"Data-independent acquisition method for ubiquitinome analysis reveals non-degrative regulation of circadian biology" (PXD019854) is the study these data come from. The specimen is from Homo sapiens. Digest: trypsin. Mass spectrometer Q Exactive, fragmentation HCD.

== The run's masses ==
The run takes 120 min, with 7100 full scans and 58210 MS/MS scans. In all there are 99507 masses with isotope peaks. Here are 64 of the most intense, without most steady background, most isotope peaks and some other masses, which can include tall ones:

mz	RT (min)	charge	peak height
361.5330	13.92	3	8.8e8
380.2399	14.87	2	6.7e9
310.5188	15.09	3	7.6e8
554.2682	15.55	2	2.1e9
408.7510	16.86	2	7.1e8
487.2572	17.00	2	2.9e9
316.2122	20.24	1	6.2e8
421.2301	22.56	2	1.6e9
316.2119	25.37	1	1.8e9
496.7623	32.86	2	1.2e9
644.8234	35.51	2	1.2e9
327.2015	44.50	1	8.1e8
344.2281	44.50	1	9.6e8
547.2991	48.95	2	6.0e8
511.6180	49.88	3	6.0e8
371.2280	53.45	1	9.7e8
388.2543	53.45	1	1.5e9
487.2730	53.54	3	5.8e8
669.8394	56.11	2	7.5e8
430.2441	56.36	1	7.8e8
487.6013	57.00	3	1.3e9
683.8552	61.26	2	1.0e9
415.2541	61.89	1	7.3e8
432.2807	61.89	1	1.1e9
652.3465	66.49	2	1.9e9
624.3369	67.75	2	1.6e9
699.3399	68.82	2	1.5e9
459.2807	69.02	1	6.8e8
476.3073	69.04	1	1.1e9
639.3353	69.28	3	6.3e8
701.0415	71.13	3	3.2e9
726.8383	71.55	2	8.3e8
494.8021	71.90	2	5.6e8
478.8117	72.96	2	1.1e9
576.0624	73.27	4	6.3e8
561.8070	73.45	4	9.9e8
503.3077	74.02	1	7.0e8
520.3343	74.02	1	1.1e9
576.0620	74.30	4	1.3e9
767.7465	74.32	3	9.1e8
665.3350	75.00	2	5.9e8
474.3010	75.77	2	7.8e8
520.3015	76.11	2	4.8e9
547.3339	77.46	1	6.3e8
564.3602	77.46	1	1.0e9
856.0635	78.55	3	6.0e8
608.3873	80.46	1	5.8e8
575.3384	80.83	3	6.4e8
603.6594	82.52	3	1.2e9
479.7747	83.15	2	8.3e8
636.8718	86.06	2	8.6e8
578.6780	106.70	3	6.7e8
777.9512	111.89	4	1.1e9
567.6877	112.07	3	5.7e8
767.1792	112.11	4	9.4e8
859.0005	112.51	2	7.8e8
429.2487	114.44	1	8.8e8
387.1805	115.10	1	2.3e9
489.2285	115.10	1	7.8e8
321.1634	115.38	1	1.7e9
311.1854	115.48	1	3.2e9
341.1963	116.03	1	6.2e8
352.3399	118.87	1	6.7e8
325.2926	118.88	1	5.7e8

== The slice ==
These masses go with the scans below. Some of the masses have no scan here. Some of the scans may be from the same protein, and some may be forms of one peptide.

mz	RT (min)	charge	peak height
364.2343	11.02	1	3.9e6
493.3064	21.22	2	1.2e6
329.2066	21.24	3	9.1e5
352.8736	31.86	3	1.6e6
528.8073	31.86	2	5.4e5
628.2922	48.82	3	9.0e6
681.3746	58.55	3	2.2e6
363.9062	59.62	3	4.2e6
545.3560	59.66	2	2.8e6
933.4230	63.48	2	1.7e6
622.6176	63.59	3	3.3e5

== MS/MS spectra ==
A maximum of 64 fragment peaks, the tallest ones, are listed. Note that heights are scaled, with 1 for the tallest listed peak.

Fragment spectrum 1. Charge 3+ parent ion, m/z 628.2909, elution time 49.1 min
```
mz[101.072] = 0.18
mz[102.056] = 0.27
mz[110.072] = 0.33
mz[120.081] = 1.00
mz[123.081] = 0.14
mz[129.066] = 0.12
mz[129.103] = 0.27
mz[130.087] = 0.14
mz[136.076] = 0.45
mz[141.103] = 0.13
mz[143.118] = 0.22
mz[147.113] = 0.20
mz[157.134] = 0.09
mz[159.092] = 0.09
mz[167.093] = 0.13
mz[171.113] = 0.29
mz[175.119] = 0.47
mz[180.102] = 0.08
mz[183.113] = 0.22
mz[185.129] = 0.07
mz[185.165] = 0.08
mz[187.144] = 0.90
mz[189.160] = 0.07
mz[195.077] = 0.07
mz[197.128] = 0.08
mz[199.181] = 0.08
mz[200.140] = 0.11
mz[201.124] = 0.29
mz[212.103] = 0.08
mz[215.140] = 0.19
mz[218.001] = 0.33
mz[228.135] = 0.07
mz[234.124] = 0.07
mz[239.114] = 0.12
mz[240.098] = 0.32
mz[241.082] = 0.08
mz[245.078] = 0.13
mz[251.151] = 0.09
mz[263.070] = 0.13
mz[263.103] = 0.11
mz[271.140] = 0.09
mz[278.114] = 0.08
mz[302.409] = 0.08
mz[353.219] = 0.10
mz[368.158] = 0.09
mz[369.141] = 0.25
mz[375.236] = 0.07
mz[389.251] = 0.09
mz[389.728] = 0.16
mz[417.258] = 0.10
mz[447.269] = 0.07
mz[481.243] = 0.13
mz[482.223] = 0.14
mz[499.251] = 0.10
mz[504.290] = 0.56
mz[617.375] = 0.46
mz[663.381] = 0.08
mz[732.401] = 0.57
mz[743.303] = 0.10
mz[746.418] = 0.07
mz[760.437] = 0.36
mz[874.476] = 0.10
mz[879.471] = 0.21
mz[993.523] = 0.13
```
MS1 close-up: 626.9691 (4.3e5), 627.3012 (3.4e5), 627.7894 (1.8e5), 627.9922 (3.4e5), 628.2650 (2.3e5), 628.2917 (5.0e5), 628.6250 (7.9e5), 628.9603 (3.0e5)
Ion assignments:
| m/z | ion |
|---|---|
| 175.119 | y1 +R |
| 417.258 | y2 +K[GG] |
| 504.290 | y3 +S |
| 617.375 | y4 +L |
| 732.401 | y5 +D |
| 879.471 | y6 +F |
| 993.523 | y7 +N |
| 499.251 | b4 |
| 239.114 | b2-H2O |
| 240.098 | b2-NH3 |
| 368.158 | b3-H2O |
| 369.141 | b3-NH3 |
| 481.243 | b4-H2O |
| 482.223 | b4-NH3 |
| 743.303 | b6-H2O |
| 101.072 | a1 |
| 102.056 | immonium E |
| 120.081 | immonium F |
Hits: {"QQELM[Oxidation]DENFDLSK[GG]R": "99%"}

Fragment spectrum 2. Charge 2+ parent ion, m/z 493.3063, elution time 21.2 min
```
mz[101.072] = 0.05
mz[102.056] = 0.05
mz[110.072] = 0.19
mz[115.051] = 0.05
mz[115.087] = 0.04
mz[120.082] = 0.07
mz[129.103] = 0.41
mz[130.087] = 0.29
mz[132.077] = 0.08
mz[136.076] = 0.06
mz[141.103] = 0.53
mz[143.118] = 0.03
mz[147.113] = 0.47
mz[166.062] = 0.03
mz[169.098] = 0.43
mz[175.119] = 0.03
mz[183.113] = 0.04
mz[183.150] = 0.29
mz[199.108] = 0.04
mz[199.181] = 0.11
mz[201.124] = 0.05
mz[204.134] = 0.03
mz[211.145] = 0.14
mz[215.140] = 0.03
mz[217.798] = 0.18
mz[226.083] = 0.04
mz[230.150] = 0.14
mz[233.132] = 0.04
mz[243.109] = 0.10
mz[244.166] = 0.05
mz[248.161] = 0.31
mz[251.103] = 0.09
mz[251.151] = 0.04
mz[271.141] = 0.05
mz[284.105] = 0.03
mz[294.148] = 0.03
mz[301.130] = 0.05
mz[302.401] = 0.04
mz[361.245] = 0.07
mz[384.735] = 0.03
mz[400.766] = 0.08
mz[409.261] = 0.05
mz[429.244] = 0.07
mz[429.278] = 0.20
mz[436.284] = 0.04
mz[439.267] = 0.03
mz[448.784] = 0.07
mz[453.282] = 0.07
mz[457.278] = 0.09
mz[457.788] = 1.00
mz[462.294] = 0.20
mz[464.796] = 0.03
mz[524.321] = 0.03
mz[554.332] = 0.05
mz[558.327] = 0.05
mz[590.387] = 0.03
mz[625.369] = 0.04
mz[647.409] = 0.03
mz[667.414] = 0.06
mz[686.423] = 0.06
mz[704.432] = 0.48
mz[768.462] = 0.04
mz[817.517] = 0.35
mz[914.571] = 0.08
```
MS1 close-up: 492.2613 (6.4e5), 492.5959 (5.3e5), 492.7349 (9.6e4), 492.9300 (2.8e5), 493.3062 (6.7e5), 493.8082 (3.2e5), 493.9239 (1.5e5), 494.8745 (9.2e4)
Ion assignments:
| m/z | ion |
|---|---|
| 147.113 | y1 +K |
| 248.161 | y2 +T |
| 361.245 | y3 +I |
| 462.294 | y4 +T |
| 704.432 | y5 +K[GG] |
| 817.517 | y6 +I |
| 409.261 | y6++ |
| 914.571 | y7 +P |
| 457.788 | y7++ |
| 169.098 | b2 +AP |
| 524.321 | b4 +IK[GG] |
| 625.369 | b5 +T |
| 129.103 | y1-H2O |
| 130.087 | y1-NH3 |
| 230.150 | y2-H2O |
| 686.423 | y5-H2O |
| 448.784 | y7-H2O++ |
| 141.103 | a2 |
| 183.150 | internal PI-CO |
| 211.145 | internal PI |
| 215.140 | internal TI |
| 439.267 | internal IK[GG]T-H2O |
| 453.282 | internal PIK[GG] |
| 457.278 | internal IK[GG]T |
| 554.332 | internal PIK[GG]T |
| 558.327 | internal K[GG]TIT |
| 667.414 | internal PIK[GG]TI |
| 768.462 | internal PIK[GG]TIT |
Hits: {"APIK[GG]TITK": "99%"}

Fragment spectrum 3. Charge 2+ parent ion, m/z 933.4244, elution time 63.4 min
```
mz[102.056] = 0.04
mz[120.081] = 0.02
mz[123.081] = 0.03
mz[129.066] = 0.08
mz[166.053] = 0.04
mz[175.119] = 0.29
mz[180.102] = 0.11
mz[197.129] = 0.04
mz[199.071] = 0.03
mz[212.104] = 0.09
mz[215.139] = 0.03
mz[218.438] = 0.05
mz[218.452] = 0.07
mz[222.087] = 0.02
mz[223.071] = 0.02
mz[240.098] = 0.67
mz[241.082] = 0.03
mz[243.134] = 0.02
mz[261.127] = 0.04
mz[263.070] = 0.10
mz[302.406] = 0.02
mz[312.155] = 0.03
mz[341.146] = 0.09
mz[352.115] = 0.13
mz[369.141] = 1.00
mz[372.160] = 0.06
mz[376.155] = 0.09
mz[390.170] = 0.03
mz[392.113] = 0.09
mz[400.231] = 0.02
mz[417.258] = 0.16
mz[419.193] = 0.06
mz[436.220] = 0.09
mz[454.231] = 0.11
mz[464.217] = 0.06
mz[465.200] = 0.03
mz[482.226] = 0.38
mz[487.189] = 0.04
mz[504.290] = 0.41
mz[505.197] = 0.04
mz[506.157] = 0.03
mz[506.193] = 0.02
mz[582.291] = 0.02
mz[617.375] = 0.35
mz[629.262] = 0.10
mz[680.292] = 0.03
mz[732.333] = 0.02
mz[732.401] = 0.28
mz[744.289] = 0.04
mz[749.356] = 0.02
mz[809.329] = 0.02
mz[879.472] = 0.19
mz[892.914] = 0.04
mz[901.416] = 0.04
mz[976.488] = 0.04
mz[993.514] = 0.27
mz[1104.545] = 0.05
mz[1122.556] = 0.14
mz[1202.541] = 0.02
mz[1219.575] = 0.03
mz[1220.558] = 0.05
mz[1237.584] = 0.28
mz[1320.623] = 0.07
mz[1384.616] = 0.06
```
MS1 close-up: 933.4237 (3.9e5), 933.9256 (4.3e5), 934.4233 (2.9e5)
Compared with scan 1, this peptide measures about 17.02 Da lighter. Shared peaks include scan 1's y1, y2, y3, y4, y5, y6 and y7. Shifted by that mass: scan 1's b4 to 482.226.
Ion assignments:
| m/z | ion |
|---|---|
| 175.119 | y1 +R |
| 417.258 | y2 +K[GG] |
| 504.290 | y3 +S |
| 617.375 | y4 +L |
| 732.401 | y5 +D |
| 879.472 | y6 +F |
| 993.514 | y7 +N |
| 1122.556 | y8 +E |
| 1237.584 | y9 +D |
| 1384.616 | y10 +M[Oxidation] |
| 749.356 | y11++ +L |
| 240.098 | b2 +[Gln->pyro-Glu]-QQ |
| 369.141 | b3 +E |
| 482.226 | b4 +L |
| 629.262 | b5 +M[Oxidation] |
| 744.289 | b6 +D |
| 400.231 | y2-NH3 |
| 976.488 | y7-NH3 |
| 1104.545 | y8-H2O |
| 1219.575 | y9-H2O |
| 1220.558 | y9-NH3 |
| 1320.623 | y10-CH4SO |
| 222.087 | b2-H2O |
| 223.071 | b2-NH3 |
| 352.115 | b3-NH3 |
| 464.217 | b4-H2O |
| 465.200 | b4-NH3 |
| 680.292 | b6-CH4SO |
| 809.329 | b7-CH4SO |
| 212.104 | a2 |
| 341.146 | a3 |
| 454.231 | a4 |
| 215.139 | internal EL-CO |
| 243.134 | internal EL |
| 261.127 | internal LM[Oxidation] |
| 263.070 | internal M[Oxidation]D |
| 372.160 | internal ELM[Oxidation]-H2O |
| 376.155 | internal LM[Oxidation]D |
| 390.170 | internal ELM[Oxidation] |
| 392.113 | internal M[Oxidation]DE |
| 505.197 | internal ELM[Oxidation]D |
| 506.157 | internal M[Oxidation]DEN |
| 506.193 | internal DENF |
| 102.056 | immonium E |
| 120.081 | immonium F |
Hits: {"[Gln->pyro-Glu]-QQELM[Oxidation]DENFDLSK[GG]R": "99%"}

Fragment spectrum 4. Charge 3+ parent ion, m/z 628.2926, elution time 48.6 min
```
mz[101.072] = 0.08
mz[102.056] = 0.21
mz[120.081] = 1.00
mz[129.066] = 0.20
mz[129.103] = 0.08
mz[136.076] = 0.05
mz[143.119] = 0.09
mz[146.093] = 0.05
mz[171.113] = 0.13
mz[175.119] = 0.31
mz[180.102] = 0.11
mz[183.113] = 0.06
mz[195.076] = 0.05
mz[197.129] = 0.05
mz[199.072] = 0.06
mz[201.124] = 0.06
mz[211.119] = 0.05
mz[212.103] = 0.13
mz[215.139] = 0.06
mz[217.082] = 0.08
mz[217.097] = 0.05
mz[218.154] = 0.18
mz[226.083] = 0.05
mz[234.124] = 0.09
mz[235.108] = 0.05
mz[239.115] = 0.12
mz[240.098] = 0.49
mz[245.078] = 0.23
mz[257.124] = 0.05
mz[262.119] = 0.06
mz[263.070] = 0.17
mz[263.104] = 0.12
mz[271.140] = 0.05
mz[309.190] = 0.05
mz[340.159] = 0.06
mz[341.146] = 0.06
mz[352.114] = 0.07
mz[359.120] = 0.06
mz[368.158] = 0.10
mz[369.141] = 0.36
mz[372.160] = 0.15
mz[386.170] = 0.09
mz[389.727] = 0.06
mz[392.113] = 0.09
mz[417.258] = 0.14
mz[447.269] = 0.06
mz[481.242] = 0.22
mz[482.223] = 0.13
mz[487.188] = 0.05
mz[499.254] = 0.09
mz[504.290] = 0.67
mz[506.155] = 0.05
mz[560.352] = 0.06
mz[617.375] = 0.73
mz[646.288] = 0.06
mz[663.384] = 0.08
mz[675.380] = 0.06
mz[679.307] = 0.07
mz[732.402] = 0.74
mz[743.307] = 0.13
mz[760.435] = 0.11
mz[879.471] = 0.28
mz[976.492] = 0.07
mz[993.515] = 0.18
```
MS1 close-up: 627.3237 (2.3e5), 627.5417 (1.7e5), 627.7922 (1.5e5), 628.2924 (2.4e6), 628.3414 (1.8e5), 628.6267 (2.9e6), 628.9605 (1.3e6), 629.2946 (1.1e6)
The same precursor as scan 1. Recurring here: scan 1's b4, y1, y2, y3, y4, y5, y6 and y7.
Ion assignments:
| m/z | ion |
|---|---|
| 175.119 | y1 +R |
| 417.258 | y2 +K[GG] |
| 504.290 | y3 +S |
| 617.375 | y4 +L |
| 309.190 | y4++ |
| 732.402 | y5 +D |
| 879.471 | y6 +F |
| 993.515 | y7 +N |
| 257.124 | b2 +QQ |
| 386.170 | b3 +E |
| 499.254 | b4 +L |
| 646.288 | b5 +M[Oxidation] |
| 976.492 | y7-NH3 |
| 239.115 | b2-H2O |
| 240.098 | b2-NH3 |
| 368.158 | b3-H2O |
| 369.141 | b3-NH3 |
| 481.242 | b4-H2O |
| 482.223 | b4-NH3 |
| 743.307 | b6-H2O |
| 101.072 | a1 |
| 183.113 | internal LS-H2O |
| 201.124 | internal LS |
| 217.082 | internal DE-CO |
| 234.124 | internal NF-CO |
| 235.108 | internal FD-CO |
| 245.078 | internal DE |
| 262.119 | internal NF |
| 263.070 | internal M[Oxidation]D |
| 263.104 | internal FD |
| 359.120 | internal DEN |
| 392.113 | internal M[Oxidation]DE |
| 506.155 | internal M[Oxidation]DEN |
| 102.056 | immonium E |
| 120.081 | immonium F |
Hits: {"QQELM[Oxidation]DENFDLSK[GG]R": "99%"}

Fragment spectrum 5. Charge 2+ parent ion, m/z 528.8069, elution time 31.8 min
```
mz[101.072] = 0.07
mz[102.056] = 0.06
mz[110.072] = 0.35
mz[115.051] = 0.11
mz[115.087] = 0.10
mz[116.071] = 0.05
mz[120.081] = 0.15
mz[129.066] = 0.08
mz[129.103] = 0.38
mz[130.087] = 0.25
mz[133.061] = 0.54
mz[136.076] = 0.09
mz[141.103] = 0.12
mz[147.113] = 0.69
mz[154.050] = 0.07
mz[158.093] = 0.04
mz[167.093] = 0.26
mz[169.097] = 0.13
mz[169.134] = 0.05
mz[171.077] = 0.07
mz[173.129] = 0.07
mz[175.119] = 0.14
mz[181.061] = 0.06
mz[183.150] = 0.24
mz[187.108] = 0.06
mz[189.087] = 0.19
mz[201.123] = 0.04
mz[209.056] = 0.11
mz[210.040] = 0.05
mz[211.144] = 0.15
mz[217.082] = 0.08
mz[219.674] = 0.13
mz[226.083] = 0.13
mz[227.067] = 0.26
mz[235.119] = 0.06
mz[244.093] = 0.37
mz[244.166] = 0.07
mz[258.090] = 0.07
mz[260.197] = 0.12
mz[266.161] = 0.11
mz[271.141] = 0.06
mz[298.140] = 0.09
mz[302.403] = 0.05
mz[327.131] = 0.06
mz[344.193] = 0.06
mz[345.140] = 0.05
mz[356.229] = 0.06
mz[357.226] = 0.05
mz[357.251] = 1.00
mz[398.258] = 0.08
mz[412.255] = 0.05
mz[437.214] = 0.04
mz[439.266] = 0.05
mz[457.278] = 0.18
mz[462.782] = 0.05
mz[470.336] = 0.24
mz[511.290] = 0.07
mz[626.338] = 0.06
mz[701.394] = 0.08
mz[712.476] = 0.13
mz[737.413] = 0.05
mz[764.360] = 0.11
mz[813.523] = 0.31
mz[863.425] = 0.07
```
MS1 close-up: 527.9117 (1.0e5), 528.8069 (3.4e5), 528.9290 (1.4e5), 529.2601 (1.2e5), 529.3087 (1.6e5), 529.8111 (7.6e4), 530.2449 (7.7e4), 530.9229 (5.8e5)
Ion assignments:
| m/z | ion |
|---|---|
| 147.113 | y1 +K |
| 260.197 | y2 +I |
| 357.251 | y3 +P |
| 470.336 | y4 +I |
| 712.476 | y5 +K[GG] |
| 813.523 | y6 +T |
| 244.093 | b2 +DQ |
| 345.140 | b3 +T |
| 129.103 | y1-H2O |
| 130.087 | y1-NH3 |
| 398.258 | y6-H2O++ |
| 462.782 | y7-NH3++ |
| 226.083 | b2-H2O |
| 227.067 | b2-NH3 |
| 327.131 | b3-H2O |
| 183.150 | internal IP-CO |
| 211.144 | internal IP |
| 344.193 | internal TK[GG] |
| 356.229 | internal K[GG]I |
| 439.266 | internal TK[GG]I-H2O |
| 457.278 | internal TK[GG]I |
| 101.072 | immonium Q |
Hits: {"DQTK[GG]IPIK": "99%"}

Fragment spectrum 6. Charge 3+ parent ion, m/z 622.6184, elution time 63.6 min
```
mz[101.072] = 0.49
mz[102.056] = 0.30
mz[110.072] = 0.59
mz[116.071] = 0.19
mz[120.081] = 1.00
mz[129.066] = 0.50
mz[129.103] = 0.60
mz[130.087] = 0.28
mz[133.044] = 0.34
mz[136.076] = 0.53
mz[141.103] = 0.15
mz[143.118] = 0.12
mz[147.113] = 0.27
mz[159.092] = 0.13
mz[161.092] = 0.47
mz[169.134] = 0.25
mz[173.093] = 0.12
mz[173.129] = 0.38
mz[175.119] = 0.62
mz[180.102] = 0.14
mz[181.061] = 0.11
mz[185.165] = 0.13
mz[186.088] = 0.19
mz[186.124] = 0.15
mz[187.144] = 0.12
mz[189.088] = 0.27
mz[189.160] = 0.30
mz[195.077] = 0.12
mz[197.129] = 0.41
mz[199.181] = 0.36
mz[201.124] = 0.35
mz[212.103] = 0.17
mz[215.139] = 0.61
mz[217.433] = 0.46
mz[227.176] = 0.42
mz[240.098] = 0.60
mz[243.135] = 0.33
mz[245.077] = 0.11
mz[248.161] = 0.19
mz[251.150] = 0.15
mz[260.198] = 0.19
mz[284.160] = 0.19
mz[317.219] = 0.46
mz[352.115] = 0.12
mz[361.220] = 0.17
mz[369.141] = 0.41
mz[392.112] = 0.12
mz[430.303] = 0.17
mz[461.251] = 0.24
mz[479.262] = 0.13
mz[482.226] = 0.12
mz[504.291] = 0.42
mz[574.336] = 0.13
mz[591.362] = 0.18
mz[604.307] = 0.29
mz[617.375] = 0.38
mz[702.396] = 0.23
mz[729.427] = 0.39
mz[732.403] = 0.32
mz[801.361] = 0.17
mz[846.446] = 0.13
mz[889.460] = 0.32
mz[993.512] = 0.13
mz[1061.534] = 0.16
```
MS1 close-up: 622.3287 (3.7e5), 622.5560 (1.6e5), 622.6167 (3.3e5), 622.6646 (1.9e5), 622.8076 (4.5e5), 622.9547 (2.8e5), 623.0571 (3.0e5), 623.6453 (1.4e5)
The same neutral mass as scan 3, at another charge and at about the same time. Recurring here: scan 3's b2, b3, b4, y1, y3, y4, y5 and y7.
Ion assignments:
| m/z | ion |
|---|---|
| 175.119 | y1 +R |
| 504.291 | y3 +SK[GG] |
| 617.375 | y4 +L |
| 732.403 | y5 +D |
| 993.512 | y7 +NF |
| 240.098 | b2 +[Gln->pyro-Glu]-QQ |
| 369.141 | b3 +E |
| 482.226 | b4 +L |
| 352.115 | b3-NH3 |
| 212.103 | a2 |
| 392.112 | internal M[Oxidation]DE |
| 101.072 | immonium Q |
| 102.056 | immonium E |
| 120.081 | immonium F |
Hits: {"[Gln->pyro-Glu]-QQELM[Oxidation]DENFDLSK[GG]R": "98%"}

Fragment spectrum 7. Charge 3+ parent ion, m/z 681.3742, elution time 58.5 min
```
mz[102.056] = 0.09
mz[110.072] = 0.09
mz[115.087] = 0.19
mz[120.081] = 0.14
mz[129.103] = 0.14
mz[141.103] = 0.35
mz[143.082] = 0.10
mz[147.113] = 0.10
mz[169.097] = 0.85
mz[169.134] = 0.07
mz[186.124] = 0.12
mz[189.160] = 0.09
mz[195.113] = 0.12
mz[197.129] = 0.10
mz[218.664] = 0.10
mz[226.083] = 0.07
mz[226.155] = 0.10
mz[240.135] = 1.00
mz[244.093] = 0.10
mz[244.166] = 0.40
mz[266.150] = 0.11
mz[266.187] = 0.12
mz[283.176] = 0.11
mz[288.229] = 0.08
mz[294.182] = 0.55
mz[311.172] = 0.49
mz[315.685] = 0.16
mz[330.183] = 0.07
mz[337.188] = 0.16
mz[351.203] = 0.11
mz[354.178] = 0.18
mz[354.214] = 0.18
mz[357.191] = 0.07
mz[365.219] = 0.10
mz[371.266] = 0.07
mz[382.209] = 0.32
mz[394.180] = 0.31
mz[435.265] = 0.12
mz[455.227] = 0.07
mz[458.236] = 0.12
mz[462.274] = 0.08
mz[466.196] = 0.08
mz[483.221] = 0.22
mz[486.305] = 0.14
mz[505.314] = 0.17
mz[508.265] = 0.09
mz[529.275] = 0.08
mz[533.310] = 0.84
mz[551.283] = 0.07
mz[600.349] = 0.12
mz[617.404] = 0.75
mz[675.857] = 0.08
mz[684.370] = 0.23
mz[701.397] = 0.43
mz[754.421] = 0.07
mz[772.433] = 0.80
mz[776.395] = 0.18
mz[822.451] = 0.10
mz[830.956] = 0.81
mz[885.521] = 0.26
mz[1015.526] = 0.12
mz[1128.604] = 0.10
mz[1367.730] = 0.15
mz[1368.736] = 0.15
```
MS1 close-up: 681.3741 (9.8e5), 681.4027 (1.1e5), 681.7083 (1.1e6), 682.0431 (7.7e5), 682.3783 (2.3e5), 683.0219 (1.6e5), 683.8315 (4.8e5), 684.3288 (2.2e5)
Ion assignments:
| m/z | ion |
|---|---|
| 147.113 | y1 +K |
| 244.166 | y2 +P |
| 486.305 | y3 +K[GG] |
| 600.349 | y4 +N |
| 701.397 | y5 +T |
| 351.203 | y5++ |
| 885.521 | y7 +IA |
| 1128.604 | y9 +NE |
| 1367.730 | y12 +PAA |
| 684.370 | y12++ |
| 830.956 | y15++ +PPV |
| 143.082 | b2 +AA |
| 240.135 | b3 +P |
| 311.172 | b4 +A |
| 382.209 | b5 +A |
| 772.433 | b9 |
| 129.103 | y1-H2O |
| 226.155 | y2-H2O |
| 675.857 | y12-NH3++ |
| 822.451 | y15-NH3++ |
| 754.421 | b9-H2O |
| 115.087 | a2 |
| 283.176 | a4 |
| 354.214 | a5 |
| 141.103 | internal AP-CO |
| 169.097 | internal AP |
| 169.134 | internal PV-CO |
| 195.113 | internal PP |
| 197.129 | internal PV |
| 226.083 | internal NE-H2O |
| 244.093 | internal NE |
| 266.150 | internal APP |
| 294.182 | internal PPV |
| 337.188 | internal PAAP |
| 354.178 | internal PAAN |
| 357.191 | internal NK[GG] |
| 365.219 | internal APPV |
| 458.236 | internal TNK[GG] |
| 462.274 | internal PPVPA |
| 483.221 | internal PAANE |
| 529.275 | internal ATNK[GG] |
| 533.310 | internal PAAPPV |
| 102.056 | immonium E |
| 1368.736 | y12 13C |
Hits: {"AAPAAPPVPAANEIATNK[GG]PK": "99%"}

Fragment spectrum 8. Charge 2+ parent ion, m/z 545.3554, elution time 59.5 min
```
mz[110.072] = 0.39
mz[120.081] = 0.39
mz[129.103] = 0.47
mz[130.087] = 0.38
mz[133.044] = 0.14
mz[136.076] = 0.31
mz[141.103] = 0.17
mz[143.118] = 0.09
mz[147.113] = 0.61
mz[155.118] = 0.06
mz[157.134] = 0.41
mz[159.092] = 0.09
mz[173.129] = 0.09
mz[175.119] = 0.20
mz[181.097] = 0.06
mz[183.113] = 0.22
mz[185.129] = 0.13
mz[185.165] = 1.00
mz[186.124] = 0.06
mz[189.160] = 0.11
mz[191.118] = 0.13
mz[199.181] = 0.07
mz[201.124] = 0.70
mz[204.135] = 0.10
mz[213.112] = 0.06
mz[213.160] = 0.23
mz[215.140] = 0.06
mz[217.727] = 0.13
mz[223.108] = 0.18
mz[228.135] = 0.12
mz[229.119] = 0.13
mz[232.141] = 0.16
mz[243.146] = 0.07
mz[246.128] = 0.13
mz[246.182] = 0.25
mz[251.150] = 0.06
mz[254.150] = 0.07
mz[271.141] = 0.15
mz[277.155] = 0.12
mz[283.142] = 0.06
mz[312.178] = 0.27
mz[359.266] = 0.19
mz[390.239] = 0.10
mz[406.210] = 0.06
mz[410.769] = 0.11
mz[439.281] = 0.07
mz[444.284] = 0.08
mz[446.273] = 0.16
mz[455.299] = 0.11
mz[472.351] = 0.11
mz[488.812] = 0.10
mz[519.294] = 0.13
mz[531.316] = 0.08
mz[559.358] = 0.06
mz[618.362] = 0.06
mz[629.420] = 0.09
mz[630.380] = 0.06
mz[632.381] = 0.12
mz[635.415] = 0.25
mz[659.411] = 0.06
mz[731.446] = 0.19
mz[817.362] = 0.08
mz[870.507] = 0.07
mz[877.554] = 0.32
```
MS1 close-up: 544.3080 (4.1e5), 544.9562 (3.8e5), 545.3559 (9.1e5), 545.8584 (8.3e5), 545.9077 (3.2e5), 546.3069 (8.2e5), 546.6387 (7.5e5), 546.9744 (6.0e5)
Ion assignments:
| m/z | ion |
|---|---|
| 147.113 | y1 +K |
| 246.182 | y2 +V |
| 359.266 | y3 +L |
| 472.351 | y4 +L |
| 635.415 | y5 +Y |
| 877.554 | y6 +K[GG] |
| 439.281 | y6++ |
| 488.812 | y7++ +V |
| 213.160 | b2 +LV |
| 455.299 | b3 +K[GG] |
| 618.362 | b4 +Y |
| 731.446 | b5 +L |
| 129.103 | y1-H2O |
| 130.087 | y1-NH3 |
| 185.165 | a2 |
| 390.239 | internal YLL |
| 519.294 | internal K[GG]YL |
| 632.381 | internal K[GG]YLL |
| 136.076 | immonium Y |
Hits: {"LVK[GG]YLLVK": "99%"}

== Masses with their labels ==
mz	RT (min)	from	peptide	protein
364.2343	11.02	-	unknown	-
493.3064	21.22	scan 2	APIK[GG]TITK	TRO
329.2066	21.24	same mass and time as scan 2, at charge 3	APIK[GG]TITK	TRO
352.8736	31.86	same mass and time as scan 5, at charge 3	DQTK[GG]IPIK	TRO (or a close relative)
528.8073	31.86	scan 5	DQTK[GG]IPIK	TRO (or a close relative)
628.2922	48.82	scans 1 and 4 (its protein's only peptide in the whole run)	QQELM[Oxidation]DENFDLSK[GG]R	CALCOCO2 (rests on one peptide)
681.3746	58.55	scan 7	AAPAAPPVPAANEIATNK[GG]PK	TRO
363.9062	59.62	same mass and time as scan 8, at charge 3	LVK[GG]YLLVK	TRO
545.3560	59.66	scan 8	LVK[GG]YLLVK	TRO
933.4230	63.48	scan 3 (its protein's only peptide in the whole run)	[Gln->pyro-Glu]-QQELM[Oxidation]DENFDLSK[GG]R	CALCOCO2 (rests on one peptide)
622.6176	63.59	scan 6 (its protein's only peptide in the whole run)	[Gln->pyro-Glu]-QQELM[Oxidation]DENFDLSK[GG]R	CALCOCO2 (rests on one peptide)

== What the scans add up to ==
- Scans 2, 5, 7 and 8: 4 peptides of Trophinin (TRO, Q12816). These scans cover residues 74-101 and 451-466 of its 1431 residues. 1 of the peptides could also come from a close relative.